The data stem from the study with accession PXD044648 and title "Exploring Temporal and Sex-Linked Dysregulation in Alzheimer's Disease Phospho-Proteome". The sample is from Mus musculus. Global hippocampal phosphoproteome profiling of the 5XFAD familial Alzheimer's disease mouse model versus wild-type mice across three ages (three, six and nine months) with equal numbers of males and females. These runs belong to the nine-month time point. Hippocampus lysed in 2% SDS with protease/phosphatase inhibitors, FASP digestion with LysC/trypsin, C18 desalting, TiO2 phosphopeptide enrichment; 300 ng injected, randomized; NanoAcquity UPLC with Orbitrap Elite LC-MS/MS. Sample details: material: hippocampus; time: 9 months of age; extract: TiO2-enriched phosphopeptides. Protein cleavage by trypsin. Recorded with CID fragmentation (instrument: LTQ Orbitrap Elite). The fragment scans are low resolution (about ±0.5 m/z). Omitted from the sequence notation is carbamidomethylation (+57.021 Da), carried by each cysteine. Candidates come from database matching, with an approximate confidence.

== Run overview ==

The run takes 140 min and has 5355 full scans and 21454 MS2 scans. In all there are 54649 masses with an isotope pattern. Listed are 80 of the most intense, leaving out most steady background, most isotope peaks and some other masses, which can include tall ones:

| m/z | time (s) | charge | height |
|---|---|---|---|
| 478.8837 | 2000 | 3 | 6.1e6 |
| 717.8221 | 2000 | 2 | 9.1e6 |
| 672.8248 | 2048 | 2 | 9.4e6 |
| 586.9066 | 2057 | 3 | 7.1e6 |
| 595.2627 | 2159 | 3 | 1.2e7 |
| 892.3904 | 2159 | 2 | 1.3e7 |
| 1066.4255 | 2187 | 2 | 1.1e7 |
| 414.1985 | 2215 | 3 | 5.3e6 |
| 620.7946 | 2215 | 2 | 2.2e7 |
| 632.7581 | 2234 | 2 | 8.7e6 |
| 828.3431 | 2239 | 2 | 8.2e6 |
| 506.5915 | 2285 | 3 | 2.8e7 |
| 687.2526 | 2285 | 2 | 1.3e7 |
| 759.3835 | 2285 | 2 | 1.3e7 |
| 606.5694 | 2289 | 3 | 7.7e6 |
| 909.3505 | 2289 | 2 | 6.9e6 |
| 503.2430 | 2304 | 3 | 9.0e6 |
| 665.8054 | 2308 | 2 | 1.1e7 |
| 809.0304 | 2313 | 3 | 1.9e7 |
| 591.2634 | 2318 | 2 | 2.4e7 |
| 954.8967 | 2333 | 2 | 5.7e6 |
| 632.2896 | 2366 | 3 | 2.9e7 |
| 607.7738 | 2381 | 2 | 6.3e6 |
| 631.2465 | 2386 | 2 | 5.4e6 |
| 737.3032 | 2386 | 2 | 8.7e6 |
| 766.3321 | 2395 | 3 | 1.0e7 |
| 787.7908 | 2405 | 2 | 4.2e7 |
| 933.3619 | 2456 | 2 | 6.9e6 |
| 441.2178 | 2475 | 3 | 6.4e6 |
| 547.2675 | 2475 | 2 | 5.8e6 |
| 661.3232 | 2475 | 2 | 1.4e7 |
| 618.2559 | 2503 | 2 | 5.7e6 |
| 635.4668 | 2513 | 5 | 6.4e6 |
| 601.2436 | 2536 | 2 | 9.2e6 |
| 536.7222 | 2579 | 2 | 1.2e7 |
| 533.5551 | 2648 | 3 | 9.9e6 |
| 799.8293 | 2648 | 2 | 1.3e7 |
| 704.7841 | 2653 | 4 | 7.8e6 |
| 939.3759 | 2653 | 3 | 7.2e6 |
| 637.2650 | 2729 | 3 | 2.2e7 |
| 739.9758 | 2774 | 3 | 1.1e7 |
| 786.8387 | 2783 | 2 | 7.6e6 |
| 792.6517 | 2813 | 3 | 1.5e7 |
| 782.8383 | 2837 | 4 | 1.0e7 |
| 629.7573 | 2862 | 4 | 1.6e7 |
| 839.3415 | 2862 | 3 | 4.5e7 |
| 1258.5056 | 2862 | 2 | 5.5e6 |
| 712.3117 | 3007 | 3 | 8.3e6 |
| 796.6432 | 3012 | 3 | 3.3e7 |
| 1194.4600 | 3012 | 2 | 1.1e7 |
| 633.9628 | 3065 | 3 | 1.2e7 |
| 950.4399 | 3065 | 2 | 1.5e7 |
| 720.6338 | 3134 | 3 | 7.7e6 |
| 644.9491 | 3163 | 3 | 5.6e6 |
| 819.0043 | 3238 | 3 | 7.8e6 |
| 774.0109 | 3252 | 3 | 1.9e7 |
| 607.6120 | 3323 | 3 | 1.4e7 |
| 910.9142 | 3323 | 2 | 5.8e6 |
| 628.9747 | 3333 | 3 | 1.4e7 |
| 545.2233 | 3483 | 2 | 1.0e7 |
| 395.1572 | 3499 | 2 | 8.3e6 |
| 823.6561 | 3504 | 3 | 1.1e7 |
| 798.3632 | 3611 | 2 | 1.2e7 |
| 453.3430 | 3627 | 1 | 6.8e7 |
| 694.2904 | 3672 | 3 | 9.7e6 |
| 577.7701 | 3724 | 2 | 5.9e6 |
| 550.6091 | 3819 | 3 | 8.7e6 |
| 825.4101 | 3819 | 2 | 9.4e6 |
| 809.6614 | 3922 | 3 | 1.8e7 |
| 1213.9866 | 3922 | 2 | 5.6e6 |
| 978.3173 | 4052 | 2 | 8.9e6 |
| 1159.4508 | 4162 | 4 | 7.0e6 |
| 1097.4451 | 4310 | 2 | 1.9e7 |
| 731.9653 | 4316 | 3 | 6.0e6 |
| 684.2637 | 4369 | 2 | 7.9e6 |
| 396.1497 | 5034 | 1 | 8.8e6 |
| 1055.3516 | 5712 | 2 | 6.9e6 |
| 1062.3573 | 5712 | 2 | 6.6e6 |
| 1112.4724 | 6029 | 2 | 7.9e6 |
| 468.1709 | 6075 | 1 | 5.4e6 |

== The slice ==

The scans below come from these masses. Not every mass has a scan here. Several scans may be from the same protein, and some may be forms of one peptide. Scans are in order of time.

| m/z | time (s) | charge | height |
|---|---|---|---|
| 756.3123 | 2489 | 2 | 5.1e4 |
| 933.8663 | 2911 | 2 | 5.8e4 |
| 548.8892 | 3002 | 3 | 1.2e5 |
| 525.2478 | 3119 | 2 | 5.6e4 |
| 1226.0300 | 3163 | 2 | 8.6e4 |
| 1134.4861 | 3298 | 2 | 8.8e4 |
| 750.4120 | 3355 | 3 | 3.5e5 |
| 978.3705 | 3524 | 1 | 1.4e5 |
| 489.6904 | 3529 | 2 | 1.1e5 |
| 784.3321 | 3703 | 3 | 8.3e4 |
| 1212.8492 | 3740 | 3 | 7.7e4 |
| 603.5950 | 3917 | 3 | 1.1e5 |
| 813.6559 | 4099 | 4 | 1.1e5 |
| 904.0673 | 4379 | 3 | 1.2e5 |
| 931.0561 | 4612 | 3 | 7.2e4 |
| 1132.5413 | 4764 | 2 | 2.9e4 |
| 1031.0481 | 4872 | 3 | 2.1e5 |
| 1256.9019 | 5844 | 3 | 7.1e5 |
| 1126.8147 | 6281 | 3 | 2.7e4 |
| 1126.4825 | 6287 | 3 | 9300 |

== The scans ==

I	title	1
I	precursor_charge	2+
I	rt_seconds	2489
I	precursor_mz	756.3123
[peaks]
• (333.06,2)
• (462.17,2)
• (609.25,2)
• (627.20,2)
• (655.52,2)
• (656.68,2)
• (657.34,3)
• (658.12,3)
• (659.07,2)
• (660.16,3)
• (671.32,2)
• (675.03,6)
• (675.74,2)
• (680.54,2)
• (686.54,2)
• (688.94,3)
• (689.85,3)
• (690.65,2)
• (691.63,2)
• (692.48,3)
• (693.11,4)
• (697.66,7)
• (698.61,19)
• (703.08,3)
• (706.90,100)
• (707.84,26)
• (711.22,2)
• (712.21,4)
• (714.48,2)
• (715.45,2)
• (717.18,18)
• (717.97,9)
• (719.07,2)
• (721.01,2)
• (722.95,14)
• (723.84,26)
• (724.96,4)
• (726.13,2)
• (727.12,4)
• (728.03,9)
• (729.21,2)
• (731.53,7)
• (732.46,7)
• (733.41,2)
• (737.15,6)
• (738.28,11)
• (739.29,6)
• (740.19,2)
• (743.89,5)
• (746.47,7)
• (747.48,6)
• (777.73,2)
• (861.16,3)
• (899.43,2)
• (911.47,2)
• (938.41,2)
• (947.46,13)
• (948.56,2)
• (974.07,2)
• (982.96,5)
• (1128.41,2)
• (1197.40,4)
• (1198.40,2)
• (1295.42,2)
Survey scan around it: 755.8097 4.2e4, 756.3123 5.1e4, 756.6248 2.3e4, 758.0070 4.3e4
Sequences that fit:
1. SKS[Phospho]EM[Oxidation]NYIEGEK as its M+1 isotope, 65%
2. S[Phospho]KSEM[Oxidation]NYIEGEK as its M+1 isotope, 5%
Labelled peaks, assuming the first:
462.17 → y4
738.28 → y6 +YI
1295.42 → y10
1197.40 → y10-H3PO4
706.90 → p-H3PO4^2
739.29 → y6 M+1
1198.40 → y10-H3PO4 M+1

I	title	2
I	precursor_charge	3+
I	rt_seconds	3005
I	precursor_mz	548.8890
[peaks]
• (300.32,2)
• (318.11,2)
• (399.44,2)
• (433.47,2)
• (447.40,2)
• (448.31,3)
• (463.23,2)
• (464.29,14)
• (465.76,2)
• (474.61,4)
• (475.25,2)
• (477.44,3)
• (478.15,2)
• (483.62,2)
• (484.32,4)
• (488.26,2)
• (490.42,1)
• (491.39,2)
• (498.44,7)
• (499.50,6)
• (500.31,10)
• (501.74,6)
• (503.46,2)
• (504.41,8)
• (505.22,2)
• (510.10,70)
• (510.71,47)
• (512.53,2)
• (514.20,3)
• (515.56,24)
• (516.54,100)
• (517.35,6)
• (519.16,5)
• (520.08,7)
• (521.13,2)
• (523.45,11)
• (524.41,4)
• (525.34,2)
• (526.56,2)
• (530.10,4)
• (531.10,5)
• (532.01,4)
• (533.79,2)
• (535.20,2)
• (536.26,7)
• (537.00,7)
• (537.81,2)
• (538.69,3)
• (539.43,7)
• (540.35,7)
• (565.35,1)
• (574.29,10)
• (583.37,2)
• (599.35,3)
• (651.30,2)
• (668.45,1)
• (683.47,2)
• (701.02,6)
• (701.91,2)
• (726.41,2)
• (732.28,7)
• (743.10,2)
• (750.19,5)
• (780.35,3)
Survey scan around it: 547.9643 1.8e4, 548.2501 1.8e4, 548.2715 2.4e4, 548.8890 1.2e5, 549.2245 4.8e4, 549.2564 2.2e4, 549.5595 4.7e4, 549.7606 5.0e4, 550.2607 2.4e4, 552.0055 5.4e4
Sequences that fit:
1. DRLITT[Phospho]DSDGT[Phospho]YK, 40%
2. DRLITT[Phospho]DS[Phospho]DGTYK, 35%
3. DRLITT[Phospho]DSDGTY[Phospho]K, 5%
4. DRLITTDS[Phospho]DGT[Phospho]YK, 5%
Labelled peaks, assuming the first:
523.45 → y8^2
574.29 → y9^2 +T
510.71 → y12^3 +RLI
498.44 → b4
599.35 → b5 +T
780.35 → b6 +T[Phospho]
500.31 → b9-H3PO4^2
701.02 → b12-H3PO4^2
516.54 → p-H3PO4^3

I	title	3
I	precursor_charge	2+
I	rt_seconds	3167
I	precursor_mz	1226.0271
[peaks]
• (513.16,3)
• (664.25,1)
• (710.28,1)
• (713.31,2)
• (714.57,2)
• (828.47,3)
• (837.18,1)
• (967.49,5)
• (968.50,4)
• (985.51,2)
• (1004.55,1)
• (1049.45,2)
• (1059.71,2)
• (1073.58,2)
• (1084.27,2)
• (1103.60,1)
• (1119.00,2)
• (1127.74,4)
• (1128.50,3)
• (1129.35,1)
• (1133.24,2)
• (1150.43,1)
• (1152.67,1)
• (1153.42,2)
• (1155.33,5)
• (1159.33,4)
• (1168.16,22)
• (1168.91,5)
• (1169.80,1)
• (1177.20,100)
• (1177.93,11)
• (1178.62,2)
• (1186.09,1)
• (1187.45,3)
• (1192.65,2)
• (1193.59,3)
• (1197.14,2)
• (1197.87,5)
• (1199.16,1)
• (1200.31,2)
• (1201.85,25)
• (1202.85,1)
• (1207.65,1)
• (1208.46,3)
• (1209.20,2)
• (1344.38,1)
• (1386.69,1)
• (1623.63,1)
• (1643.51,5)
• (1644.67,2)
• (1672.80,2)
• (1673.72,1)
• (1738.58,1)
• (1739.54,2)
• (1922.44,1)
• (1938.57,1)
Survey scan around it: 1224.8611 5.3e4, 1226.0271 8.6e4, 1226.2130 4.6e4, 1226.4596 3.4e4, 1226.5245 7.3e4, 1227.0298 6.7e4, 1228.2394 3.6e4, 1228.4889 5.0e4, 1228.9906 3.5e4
Sequences that fit:
1. SVS[Phospho]ESHTPCPSESTGDTVPLQR, 45%
2. S[Phospho]VSESHTPCPSESTGDTVPLQR, 15%
3. SVSESHT[Phospho]PCPSESTGDTVPLQR, 15%
4. SVSES[Phospho]HTPCPSESTGDTVPLQR, 10%
Labelled peaks, assuming the first:
513.16 → y4
713.31 → y6 +TV
828.47 → y7 +D
1643.51 → y15
1084.27 → y20-H3PO4^2
710.28 → b7-H3PO4
967.49 → b9-H3PO4
1177.20 → p-H3PO4^2
1644.67 → y15 M+1

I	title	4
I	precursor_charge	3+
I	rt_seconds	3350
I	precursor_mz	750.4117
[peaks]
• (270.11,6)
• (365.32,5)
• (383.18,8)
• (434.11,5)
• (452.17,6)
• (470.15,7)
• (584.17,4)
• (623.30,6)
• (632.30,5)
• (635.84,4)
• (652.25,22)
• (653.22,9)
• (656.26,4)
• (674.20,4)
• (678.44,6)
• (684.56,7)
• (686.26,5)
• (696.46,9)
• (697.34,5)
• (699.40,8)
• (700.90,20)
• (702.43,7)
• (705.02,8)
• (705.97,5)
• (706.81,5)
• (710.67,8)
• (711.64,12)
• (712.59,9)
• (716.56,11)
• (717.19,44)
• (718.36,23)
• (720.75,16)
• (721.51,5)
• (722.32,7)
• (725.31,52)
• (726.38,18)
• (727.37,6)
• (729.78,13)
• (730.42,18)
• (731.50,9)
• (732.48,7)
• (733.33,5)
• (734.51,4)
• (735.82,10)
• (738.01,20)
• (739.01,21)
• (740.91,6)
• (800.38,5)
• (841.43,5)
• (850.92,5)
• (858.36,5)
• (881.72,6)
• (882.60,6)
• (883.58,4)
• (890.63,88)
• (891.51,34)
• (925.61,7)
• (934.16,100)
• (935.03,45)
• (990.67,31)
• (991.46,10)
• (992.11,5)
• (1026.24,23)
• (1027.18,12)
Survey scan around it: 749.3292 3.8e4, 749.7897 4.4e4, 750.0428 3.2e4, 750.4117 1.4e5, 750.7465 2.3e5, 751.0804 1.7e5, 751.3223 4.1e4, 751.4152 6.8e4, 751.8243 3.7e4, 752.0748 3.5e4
Sequences that fit:
1. TPALSPQRPLTTQQPQSGTLK, 90%
Labelled peaks:
730.42 → y7
858.36 → y8 +Q
890.63 → y16^2
934.16 → y17^2 +S
990.67 → y18^2 +L
1026.24 → y19^2 +A
717.19 → y20^3 +P
270.11 → b3 +TPA
383.18 → b4 +L
470.15 → b5 +S
696.46 → b13^2
731.50 → y7 M+1

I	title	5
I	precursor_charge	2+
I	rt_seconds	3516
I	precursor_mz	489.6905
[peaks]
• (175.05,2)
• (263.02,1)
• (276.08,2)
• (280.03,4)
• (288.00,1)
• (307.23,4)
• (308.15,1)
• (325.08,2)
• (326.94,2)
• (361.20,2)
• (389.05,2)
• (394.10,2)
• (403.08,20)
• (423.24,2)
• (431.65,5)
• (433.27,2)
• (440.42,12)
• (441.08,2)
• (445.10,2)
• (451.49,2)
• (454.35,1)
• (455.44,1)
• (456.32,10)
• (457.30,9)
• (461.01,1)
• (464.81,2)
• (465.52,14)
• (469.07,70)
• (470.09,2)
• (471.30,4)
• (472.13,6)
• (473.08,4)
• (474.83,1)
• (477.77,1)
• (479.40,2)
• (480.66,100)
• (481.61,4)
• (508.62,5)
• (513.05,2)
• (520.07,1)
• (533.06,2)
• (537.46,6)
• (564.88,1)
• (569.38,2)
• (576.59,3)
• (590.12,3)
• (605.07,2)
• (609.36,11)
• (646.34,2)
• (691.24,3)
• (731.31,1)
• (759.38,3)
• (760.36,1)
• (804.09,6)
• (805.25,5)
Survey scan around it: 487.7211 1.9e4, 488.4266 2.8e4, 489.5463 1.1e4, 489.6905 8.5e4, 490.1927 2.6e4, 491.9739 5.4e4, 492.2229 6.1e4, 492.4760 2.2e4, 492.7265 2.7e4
Sequences that fit:
1. [Acetyl]-MNTS[Phospho]FTR, 85%
Labelled peaks:
276.08 → y2 +TR
423.24 → y3 +F
590.12 → y4 +S[Phospho]
691.24 → y5 +T
403.08 → y6^2 +N
389.05 → b3 +[Acetyl]-MNT
804.09 → b6 +S[Phospho]FT
605.07 → b5-H3PO4
440.42 → p-H3PO4^2
480.66 → p-H2O^2

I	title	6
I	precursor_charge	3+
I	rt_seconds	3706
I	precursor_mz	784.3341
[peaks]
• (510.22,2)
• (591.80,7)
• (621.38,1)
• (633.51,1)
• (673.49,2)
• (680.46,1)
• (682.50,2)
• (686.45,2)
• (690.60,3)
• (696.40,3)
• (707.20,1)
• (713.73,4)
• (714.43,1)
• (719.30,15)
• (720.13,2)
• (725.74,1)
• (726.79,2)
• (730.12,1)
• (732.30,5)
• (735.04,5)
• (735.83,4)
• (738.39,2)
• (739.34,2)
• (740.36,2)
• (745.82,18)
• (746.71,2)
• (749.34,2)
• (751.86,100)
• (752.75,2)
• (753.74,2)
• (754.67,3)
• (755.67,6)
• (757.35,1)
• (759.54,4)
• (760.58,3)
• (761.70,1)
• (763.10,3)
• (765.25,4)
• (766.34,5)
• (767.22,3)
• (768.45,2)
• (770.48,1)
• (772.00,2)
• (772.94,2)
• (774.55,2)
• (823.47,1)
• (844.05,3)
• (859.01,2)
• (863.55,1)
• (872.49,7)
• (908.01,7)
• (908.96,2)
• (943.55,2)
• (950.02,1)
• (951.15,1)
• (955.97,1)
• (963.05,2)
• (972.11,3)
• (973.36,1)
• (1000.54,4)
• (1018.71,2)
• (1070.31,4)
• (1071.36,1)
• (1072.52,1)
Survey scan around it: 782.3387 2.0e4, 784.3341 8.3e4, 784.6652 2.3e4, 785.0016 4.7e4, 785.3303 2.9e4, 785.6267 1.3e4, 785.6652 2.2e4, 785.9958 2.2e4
Sequences that fit:
1. S[Phospho]PSGGAAGPLLT[Phospho]PSQSLDGS[Phospho]RR, 40%
2. S[Phospho]PSGGAAGPLLT[Phospho]PS[Phospho]QSLDGSRR, 20%
3. S[Phospho]PSGGAAGPLLT[Phospho]PSQS[Phospho]LDGSRR, 15%
Labelled peaks, assuming the first:
682.50 → y11^2
844.05 → y14^2 +PLL
872.49 → y15^2 +G
908.01 → y16^2 +A
943.55 → y17^2 +A
972.11 → y18^2 +G
1000.54 → y19^2 +G
766.34 → y6-NH3
751.86 → p-H3PO4^3
767.22 → y6-NH3 M+1

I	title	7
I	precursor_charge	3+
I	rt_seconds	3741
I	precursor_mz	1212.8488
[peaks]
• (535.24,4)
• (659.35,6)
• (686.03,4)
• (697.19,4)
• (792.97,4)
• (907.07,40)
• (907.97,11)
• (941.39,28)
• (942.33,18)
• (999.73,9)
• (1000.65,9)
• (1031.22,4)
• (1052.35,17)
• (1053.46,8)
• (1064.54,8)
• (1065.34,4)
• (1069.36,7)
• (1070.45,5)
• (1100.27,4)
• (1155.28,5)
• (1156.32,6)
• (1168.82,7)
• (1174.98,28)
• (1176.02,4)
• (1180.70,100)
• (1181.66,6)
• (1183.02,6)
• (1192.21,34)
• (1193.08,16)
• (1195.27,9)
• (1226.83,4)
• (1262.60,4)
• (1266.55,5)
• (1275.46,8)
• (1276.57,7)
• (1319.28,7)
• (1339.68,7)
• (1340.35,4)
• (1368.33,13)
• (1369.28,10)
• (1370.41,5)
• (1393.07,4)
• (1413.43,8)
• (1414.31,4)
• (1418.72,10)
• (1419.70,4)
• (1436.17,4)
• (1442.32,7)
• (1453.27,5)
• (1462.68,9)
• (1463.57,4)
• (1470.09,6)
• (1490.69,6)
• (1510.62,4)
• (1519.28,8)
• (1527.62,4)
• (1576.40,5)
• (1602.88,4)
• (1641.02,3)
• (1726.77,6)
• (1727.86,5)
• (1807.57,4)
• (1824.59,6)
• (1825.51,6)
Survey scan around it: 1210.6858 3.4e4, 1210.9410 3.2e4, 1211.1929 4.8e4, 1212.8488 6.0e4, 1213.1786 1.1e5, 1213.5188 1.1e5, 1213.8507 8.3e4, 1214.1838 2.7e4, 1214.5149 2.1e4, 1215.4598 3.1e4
Sequences that fit:
1. GQNGEDLSTGGAS[Phospho]PSAEGEPMSESLVQPGHDSEATK, 95%
Labelled peaks:
941.39 → y9
792.97 → y15^2
907.07 → y17^2 +PM
999.73 → y19^2 +GE
1064.54 → y20^2 +E
1192.21 → y23^2 +PSA
1418.72 → y28^2
1576.40 → y31^2 +DLS
1824.59 → b19
1052.35 → y10-NH3
1319.28 → y27-H3PO4^2
697.19 → b7-NH3
1156.32 → b13-H3PO4
1340.35 → b15-H3PO4
1807.57 → b19-NH3
1368.33 → y27^2 or y13
942.33 → y9 M+1
1053.46 → y10-NH3 M+1
1825.51 → b19 M+1

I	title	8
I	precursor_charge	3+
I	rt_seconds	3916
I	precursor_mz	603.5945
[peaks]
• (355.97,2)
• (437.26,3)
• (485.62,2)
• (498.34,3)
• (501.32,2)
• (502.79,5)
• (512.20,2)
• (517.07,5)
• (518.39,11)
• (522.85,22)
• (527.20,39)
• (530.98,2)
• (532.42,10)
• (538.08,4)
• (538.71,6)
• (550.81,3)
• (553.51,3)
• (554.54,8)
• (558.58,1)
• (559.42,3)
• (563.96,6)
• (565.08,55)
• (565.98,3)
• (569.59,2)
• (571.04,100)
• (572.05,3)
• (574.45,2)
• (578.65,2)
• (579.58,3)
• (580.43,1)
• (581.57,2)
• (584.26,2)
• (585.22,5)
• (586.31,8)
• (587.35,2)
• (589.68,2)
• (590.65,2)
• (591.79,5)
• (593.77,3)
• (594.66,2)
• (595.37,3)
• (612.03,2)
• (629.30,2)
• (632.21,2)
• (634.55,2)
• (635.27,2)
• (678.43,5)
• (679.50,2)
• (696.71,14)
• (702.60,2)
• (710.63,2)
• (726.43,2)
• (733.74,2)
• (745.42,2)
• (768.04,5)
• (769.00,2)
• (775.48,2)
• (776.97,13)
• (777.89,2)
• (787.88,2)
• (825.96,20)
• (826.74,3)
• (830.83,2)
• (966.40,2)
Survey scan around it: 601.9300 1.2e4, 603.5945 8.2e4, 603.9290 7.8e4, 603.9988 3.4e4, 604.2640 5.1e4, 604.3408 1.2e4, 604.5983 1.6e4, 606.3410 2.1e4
Sequences that fit:
1. SAS[Phospho]QS[Phospho]SLDKLDQELK, 45%
2. SAS[Phospho]QSS[Phospho]LDKLDQELK, 45%
Labelled peaks, assuming the first:
678.43 → y11^2
825.96 → y13^2 +S[Phospho]Q
532.42 → b9^2
776.97 → y13-H3PO4^2
518.39 → y13-H3PO4^3
966.40 → b9-H3PO4
586.31 → y10-NH3^2 or y10-H2O^2
571.04 → p-H3PO4^3

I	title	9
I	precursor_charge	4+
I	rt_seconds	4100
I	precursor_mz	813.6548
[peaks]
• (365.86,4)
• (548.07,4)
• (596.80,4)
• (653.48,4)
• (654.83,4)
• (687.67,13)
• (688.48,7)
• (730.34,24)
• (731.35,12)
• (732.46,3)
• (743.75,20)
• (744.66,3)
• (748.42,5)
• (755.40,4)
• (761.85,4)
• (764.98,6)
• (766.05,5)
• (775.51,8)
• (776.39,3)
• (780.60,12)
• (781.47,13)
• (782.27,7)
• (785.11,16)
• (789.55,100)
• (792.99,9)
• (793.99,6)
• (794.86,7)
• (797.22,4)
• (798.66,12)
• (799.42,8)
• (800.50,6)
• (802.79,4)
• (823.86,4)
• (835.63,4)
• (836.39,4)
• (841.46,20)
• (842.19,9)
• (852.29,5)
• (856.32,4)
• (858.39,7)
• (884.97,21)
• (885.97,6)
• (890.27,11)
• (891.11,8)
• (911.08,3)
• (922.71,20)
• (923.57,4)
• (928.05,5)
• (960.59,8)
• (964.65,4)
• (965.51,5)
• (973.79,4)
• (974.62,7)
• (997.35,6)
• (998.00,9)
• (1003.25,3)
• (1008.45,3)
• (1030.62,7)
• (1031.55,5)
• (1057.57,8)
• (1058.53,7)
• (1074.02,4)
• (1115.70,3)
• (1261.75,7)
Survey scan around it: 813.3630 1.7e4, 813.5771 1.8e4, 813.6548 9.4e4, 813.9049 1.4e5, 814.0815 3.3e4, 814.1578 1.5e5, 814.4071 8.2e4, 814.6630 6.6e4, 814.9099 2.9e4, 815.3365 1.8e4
Sequences that fit:
1. MNQLLS[Phospho]RTPALS[Phospho]PQRPLTTQQPQSGTLK, 50%
2. MNQLLSRT[Phospho]PALS[Phospho]PQRPLTTQQPQSGTLK, 40%
Labelled peaks, assuming the first:
730.34 → y7
858.39 → y8 +Q
842.19 → y15^2
1030.62 → y18^2 +LS[Phospho]P
743.75 → y20^3 +PA
884.97 → y23^3 +S[Phospho]RT
922.71 → y24^3 +L
960.59 → y25^3 +L
548.07 → b10-H3PO4^2
687.67 → y18^3 or b12-H3PO4^2
890.27 → y16^2 or y24-H3PO4^3
789.55 → p-H3PO4^4
731.35 → y7 M+1

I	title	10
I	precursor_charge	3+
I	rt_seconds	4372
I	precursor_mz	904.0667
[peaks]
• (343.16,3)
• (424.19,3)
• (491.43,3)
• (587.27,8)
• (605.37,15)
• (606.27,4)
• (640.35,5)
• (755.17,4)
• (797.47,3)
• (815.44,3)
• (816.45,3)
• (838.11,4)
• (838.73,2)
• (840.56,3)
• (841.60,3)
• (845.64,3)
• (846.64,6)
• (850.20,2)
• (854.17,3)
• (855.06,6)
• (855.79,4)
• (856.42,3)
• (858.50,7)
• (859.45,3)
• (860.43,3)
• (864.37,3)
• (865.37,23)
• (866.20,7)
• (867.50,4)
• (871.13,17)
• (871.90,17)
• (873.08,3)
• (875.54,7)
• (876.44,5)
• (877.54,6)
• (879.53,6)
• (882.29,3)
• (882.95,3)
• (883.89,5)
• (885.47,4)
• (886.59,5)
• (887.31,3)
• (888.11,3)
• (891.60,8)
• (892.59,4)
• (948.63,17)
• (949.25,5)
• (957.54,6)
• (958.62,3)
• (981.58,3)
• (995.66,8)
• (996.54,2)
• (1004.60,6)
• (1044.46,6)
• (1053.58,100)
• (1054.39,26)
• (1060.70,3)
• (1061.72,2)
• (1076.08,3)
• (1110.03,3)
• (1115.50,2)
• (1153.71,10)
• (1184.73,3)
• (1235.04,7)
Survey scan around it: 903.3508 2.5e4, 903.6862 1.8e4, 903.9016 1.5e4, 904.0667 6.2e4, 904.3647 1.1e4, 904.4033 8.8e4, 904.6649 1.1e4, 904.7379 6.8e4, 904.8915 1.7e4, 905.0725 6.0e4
Sequences that fit:
1. GAIYSIPISEDGGGGS[Phospho]STPEDPAEAPR, 35%
2. GAIYSIPISEDGGGGSS[Phospho]TPEDPAEAPR, 30%
3. GAIYSIPISEDGGGGSST[Phospho]PEDPAEAPR, 25%
Labelled peaks, assuming the first:
343.16 → y3 +APR
640.35 → y6 +PAE
981.58 → y9 +PED
840.56 → y17^2
948.63 → y19^2 +SE
1053.58 → y21^2 +PI
1110.03 → y22^2 +I
1153.71 → y23^2 +S
1235.04 → y24^2 +Y
605.37 → b6
815.44 → b8 +PI
587.27 → b6-H2O
797.47 → b8-H2O
865.37 → b18^2 or b19-H3PO4^2
871.90 → p-H3PO4^3
606.27 → b6 M+1

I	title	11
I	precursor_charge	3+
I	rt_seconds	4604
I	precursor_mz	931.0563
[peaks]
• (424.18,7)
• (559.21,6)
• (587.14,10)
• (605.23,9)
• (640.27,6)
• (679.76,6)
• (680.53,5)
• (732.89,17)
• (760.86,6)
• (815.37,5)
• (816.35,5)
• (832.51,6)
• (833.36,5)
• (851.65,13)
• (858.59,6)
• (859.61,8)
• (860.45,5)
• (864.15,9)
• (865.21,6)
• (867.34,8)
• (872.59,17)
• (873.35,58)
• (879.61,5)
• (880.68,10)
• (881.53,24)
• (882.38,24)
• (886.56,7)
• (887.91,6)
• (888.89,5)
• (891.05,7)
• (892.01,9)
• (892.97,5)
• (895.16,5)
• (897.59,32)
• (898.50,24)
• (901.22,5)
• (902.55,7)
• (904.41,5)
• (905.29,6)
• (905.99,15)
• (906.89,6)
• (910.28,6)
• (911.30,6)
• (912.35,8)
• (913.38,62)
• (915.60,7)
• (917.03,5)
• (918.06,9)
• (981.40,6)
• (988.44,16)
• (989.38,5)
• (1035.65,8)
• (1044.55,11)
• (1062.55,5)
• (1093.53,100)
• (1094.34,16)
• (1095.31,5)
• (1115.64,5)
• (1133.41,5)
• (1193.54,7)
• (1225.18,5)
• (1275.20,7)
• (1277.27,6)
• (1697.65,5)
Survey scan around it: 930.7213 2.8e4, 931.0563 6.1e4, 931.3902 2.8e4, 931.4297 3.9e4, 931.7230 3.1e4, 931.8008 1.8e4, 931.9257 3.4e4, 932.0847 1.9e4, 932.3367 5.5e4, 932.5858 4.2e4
Sequences that fit:
1. GAIYSIPISEDGGGGSS[Phospho]T[Phospho]PEDPAEAPR as its M+1 isotope, 30%
2. GAIYSIPISEDGGGGS[Phospho]ST[Phospho]PEDPAEAPR as its M+1 isotope, 30%
3. GAIYSIPISEDGGGGS[Phospho]S[Phospho]TPEDPAEAPR as its M+1 isotope, 20%
4. GAIYSIPIS[Phospho]EDGGGGSST[Phospho]PEDPAEAPR as its M+1 isotope, 5%
Labelled peaks, assuming the first:
640.27 → y6
981.40 → y9 +PED
880.68 → y17^2
988.44 → y19^2 +SE
1093.53 → y21^2 +PI
1193.54 → y23^2 +SI
1275.20 → y24^2 +Y
605.23 → b6
815.37 → b8 +PI
902.55 → b9 +S
867.34 → y8-NH3
1044.55 → y21-H3PO4^2
587.14 → b6-H2O
897.59 → p-H3PO4^3

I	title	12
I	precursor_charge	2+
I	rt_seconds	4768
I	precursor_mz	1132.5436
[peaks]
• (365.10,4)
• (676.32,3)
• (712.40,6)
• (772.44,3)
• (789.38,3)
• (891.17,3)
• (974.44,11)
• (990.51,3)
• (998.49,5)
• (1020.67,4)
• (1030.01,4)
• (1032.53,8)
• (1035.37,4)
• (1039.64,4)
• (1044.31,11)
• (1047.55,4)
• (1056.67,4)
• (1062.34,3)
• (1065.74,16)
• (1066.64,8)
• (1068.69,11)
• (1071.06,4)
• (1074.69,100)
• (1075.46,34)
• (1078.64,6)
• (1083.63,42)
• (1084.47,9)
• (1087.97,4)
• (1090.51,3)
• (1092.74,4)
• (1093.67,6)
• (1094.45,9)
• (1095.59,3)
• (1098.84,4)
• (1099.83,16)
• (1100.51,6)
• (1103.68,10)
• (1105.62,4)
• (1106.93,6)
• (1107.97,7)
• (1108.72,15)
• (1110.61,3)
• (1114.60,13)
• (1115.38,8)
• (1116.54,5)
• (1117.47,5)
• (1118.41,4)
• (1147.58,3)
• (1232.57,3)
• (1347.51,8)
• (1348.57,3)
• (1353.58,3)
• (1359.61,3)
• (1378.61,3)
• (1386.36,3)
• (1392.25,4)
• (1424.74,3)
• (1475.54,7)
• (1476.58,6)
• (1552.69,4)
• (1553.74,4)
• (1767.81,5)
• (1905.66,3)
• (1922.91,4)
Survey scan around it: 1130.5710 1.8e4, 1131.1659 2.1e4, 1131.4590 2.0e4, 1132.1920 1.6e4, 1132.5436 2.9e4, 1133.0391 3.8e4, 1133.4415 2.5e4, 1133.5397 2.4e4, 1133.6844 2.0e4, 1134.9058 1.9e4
Sequences that fit:
1. VAEQTFIKDDYLETLSS[Phospho]PK, 65%
2. VAEQTFIKDDYLETLS[Phospho]SPK, 20%
3. VAEQTFIKDDYLET[Phospho]LSSPK, 5%
Labelled peaks, assuming the first:
712.40 → y6
1117.47 → y9 +YLE
1232.57 → y10 +D
1347.51 → y11 +D
1475.54 → y12 +K
1047.55 → y17^2
676.32 → b6
789.38 → b7 +I
1032.53 → b9 +KD
1147.58 → b10 +D
1552.69 → b13 +YLE
1100.51 → y9-NH3
998.49 → y17-H3PO4^2
772.44 → b7-NH3
1922.91 → b17-H3PO4
974.44 → y16-H2O^2 or y16-NH3^2
1083.63 → p-H3PO4^2
1118.41 → y9 M+1
1348.57 → y11 M+1
1476.58 → y12 M+1
1553.74 → b13 M+1

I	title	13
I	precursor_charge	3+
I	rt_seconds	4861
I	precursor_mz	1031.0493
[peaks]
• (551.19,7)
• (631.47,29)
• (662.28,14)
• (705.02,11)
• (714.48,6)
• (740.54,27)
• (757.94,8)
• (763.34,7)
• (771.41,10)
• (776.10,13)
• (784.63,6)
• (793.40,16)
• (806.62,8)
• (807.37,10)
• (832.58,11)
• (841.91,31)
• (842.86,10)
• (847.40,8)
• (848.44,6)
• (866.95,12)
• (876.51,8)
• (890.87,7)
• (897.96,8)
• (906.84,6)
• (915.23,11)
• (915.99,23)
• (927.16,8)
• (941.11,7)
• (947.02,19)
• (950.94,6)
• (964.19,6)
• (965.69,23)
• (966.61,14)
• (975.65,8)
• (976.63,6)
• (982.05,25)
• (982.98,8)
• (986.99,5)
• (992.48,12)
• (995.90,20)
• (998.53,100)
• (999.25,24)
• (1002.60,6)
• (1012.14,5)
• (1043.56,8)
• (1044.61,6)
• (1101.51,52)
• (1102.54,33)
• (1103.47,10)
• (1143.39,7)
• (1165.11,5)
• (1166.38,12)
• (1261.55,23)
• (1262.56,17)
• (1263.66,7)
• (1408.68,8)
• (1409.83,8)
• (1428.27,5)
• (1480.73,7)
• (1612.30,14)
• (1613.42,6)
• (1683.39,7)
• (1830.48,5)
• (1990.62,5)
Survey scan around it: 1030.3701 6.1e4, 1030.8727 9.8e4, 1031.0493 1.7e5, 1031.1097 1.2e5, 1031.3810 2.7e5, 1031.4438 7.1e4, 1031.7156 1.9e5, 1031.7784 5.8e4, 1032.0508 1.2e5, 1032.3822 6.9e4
Sequences that fit:
1. ATDS[Phospho]HS[Phospho]DS[Phospho]EEELAAFCPQLDDSTVAR, 35%
2. AT[Phospho]DS[Phospho]HSDS[Phospho]EEELAAFCPQLDDSTVAR, 20%
3. AT[Phospho]DSHS[Phospho]DS[Phospho]EEELAAFCPQLDDSTVAR, 20%
4. AT[Phospho]DS[Phospho]HS[Phospho]DSEEELAAFCPQLDDSTVAR, 15%
Labelled peaks, assuming the first:
763.34 → y7
876.51 → y8 +L
1101.51 → y10 +PQ
551.19 → y10^2
1261.55 → y11 +C
1408.68 → y12 +F
705.02 → y12^2
740.54 → y13^2 +A
832.58 → y15^2 +LA
1428.27 → b11
771.41 → b12^2 +L
1612.30 → b13 +A
806.62 → b13^2
1683.39 → b14 +A
841.91 → b14^2
1830.48 → b15 +F
915.99 → b15^2
1990.62 → b16 +C
995.90 → b16^2
1165.11 → b19^2 +PQL
941.11 → y24-H3PO4^3
757.94 → b13-H3PO4^2
793.40 → b14-H3PO4^2
866.95 → b15-H3PO4^2
906.84 → b15-H2O^2
947.02 → b16-H3PO4^2
986.99 → b16-H2O^2
1409.83 → b25-H3PO4^2
776.10 → y14^2 or b7-H3PO4
998.53 → p-H3PO4^3
1102.54 → y10 M+1
1262.56 → y11 M+1
1613.42 → b13 M+1

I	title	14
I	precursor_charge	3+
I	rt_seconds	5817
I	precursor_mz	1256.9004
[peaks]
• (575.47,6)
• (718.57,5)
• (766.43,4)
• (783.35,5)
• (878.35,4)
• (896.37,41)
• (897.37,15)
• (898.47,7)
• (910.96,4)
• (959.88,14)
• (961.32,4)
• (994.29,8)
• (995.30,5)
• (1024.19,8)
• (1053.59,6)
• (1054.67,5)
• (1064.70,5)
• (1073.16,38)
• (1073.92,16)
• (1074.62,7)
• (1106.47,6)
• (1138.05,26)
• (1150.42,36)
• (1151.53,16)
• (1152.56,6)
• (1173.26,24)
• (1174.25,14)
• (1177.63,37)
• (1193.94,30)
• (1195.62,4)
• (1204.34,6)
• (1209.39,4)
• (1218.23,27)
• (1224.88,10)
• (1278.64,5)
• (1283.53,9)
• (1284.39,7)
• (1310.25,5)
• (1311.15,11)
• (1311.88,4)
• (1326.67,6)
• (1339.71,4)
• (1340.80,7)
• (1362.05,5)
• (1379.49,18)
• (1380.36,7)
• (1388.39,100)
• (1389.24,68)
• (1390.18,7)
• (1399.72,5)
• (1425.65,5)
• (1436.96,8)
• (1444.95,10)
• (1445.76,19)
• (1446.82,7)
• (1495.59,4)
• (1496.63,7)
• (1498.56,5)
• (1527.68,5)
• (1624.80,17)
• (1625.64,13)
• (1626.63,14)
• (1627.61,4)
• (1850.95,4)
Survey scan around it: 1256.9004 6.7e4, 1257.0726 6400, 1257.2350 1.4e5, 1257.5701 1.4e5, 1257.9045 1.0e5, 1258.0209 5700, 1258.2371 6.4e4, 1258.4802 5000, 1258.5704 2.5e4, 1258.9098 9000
Sequences that fit:
1. EGS[Phospho]LGDELLPLGYAEPEPQEGASAGAPS[Phospho]PTLELASR, 55%
2. EGS[Phospho]LGDELLPLGYAEPEPQEGASAGAPSPTLELAS[Phospho]R, 25%
3. EGS[Phospho]LGDELLPLGYAEPEPQEGASAGAPSPT[Phospho]LELASR, 10%
Labelled peaks, assuming the first:
575.47 → y5
1053.59 → y9
1150.42 → y10 +P
1278.64 → y12 +GA
959.88 → y19^2
1073.16 → y21^2 +PE
1173.26 → y23^2 +AE
1283.53 → y25^2 +GY
1388.39 → y27^2 +PL
1444.95 → y28^2 +L
994.29 → b9
1495.59 → b14
1624.80 → b15 +E
1850.95 → b17 +PE
910.96 → y19-H3PO4^2
783.35 → b8-H3PO4
896.37 → b9-H3PO4
1106.47 → b11-H3PO4
1326.67 → b13-H3PO4
1024.19 → y21-H3PO4^2 or y20^2
1379.49 → y27-H2O^2 or y27-NH3^2
897.37 → b9-H3PO4 M+1
995.30 → b9 M+1
1054.67 → y9 M+1
1151.53 → y10 M+1
1625.64 → b15 M+1

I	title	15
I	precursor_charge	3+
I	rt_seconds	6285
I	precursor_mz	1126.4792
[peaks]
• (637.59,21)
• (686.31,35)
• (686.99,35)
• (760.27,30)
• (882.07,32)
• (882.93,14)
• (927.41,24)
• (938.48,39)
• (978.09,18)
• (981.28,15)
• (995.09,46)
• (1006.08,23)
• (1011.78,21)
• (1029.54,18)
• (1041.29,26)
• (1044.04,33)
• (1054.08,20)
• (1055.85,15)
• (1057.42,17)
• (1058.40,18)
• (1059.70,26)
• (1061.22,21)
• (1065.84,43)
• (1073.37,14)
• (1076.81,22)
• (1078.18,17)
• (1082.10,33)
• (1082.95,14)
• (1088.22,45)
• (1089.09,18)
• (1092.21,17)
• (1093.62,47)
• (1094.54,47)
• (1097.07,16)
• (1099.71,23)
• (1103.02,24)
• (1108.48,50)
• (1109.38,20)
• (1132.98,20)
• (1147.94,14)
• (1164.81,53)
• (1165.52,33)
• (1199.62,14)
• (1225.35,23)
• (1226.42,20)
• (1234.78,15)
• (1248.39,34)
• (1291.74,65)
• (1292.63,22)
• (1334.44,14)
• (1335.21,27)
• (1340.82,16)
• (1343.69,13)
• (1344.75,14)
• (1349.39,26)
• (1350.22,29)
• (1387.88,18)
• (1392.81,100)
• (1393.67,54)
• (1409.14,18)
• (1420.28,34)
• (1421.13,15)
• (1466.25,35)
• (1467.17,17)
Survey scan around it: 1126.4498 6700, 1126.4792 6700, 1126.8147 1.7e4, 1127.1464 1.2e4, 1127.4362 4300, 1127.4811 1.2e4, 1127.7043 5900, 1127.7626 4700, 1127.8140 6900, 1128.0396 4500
Sequences that fit:
1. ESETFSDSS[Phospho]PIEIIDEFPTFVSAKDDS[Phospho]PK, 65%
2. ESETFSDSS[Phospho]PIEIIDEFPTFVS[Phospho]AKDDSPK, 15%
3. ESETFSDS[Phospho]SPIEIIDEFPTFVSAKDDS[Phospho]PK, 10%
Labelled peaks, assuming the first:
927.41 → y8
882.07 → y15^2
938.48 → y16^2 +I
995.09 → y17^2 +I
1059.70 → y18^2 +E
1164.81 → y20^2 +PI
1248.39 → y21^2 +S[Phospho]
1291.74 → y22^2 +S
1349.39 → y23^2 +D
1392.81 → y24^2 +S
1466.25 → y25^2 +F
978.09 → y25^3
1011.78 → y26^3 +T
1103.02 → b19^2
1343.69 → y24-H3PO4^2
1054.08 → b19-H3PO4^2

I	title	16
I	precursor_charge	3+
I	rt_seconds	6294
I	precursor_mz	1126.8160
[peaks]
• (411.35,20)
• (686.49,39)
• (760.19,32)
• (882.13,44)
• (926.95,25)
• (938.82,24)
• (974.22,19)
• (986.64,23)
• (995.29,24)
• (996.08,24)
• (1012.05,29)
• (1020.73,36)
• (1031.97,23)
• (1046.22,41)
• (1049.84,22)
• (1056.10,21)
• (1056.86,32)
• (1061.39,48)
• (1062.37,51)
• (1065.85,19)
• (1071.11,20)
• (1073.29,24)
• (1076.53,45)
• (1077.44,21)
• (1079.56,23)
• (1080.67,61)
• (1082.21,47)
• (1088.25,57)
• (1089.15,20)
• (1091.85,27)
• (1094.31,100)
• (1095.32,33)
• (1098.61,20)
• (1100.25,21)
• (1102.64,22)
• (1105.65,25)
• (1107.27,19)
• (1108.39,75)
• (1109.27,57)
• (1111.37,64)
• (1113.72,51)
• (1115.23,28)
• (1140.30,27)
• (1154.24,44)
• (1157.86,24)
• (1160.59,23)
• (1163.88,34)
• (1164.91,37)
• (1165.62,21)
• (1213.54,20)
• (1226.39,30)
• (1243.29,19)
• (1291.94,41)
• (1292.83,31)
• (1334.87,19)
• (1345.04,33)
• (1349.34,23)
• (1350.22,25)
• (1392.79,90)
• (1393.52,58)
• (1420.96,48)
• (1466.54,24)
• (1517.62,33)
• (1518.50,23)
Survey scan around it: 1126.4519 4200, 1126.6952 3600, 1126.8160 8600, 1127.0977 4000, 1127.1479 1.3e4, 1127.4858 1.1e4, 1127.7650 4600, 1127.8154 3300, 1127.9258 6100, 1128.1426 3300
Sequences that fit:
1. ESETFSDSS[Phospho]PIEIIDEFPTFVSAKDDS[Phospho]PK as its M+1 isotope, 45%
2. ESETFSDS[Phospho]SPIEIIDEFPTFVSAKDDS[Phospho]PK as its M+1 isotope, 10%
3. ESETFSDSS[Phospho]PIEIIDEFPTFVS[Phospho]AKDDSPK as its M+1 isotope, 10%
4. ESETFS[Phospho]DSSPIEIIDEFPTFVSAKDDS[Phospho]PK as its M+1 isotope, 5%
Labelled peaks, assuming the first:
411.35 → y3 +S[Phospho]PK
686.49 → y12^2
882.13 → y15^2 +DEF
938.82 → y16^2 +I
1164.91 → y20^2
1291.94 → y22^2 +SS[Phospho]
1349.34 → y23^2 +D
1392.79 → y24^2 +S
1466.54 → y25^2 +F
1226.39 → b21^2
1107.27 → y19-H2O^2
995.29 → y17^2 or b17-H2O^2
1094.31 → p-H3PO4^3

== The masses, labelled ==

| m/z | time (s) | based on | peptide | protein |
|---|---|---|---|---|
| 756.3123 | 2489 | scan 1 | SKS[Phospho]EM[Oxidation]NYIEGEK as its M+1 isotope (uncertain) | Sorbs1, if the peptide is right |
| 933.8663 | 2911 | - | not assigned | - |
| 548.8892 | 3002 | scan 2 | DRLITT[Phospho]DSDGT[Phospho]YK (site uncertain) | Kiaa1549 |
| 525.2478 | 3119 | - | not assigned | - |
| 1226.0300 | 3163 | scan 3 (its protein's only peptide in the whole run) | SVS[Phospho]ESHTPCPSESTGDTVPLQR (site uncertain) | Tbc1d22a (rests on one peptide) |
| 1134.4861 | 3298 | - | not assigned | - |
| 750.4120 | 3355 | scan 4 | TPALSPQRPLTTQQPQSGTLK | Syn2 |
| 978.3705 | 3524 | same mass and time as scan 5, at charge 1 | [Acetyl]-MNTS[Phospho]FTR | Cnp |
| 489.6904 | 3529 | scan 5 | [Acetyl]-MNTS[Phospho]FTR | Cnp |
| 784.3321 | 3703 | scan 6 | S[Phospho]PSGGAAGPLLT[Phospho]PSQSLDGS[Phospho]RR (only a guess) | Kctd12, if the peptide is right |
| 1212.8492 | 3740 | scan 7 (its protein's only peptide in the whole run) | GQNGEDLSTGGAS[Phospho]PSAEGEPMSESLVQPGHDSEATK | Hexim1 (rests on one peptide) |
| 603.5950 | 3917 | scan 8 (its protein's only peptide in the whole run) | SAS[Phospho]QS[Phospho]SLDKLDQELK (site uncertain) | Spag9 (rests on one peptide) |
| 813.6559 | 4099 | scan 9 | MNQLLS[Phospho]RTPALS[Phospho]PQRPLTTQQPQSGTLK (site uncertain) | Syn2 |
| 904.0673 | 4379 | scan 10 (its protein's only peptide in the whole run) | GAIYSIPISEDGGGGS[Phospho]STPEDPAEAPR (site uncertain) | Bcan (rests on one peptide) |
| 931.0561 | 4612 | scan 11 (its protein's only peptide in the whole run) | GAIYSIPISEDGGGGSS[Phospho]T[Phospho]PEDPAEAPR as its M+1 isotope (site uncertain) | Bcan (rests on one peptide) |
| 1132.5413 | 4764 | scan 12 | VAEQTFIKDDYLETLSS[Phospho]PK (site uncertain) | Sgip1 |
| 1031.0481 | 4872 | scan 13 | ATDS[Phospho]HS[Phospho]DS[Phospho]EEELAAFCPQLDDSTVAR (site uncertain) | Retreg3 |
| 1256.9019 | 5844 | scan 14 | EGS[Phospho]LGDELLPLGYAEPEPQEGASAGAPS[Phospho]PTLELASR (site uncertain) | Kctd12 |
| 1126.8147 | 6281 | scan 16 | ESETFSDSS[Phospho]PIEIIDEFPTFVSAKDDS[Phospho]PK as its M+1 isotope (only a guess) | Rtn4, if the peptide is right |
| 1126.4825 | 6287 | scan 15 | ESETFSDSS[Phospho]PIEIIDEFPTFVSAKDDS[Phospho]PK (site uncertain) | Rtn4 |

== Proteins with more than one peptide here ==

- Scans 4 and 9: 2 peptides of Synapsin-2 (Syn2, Q64332). These scans cover residues 415-442 of its 586 residues.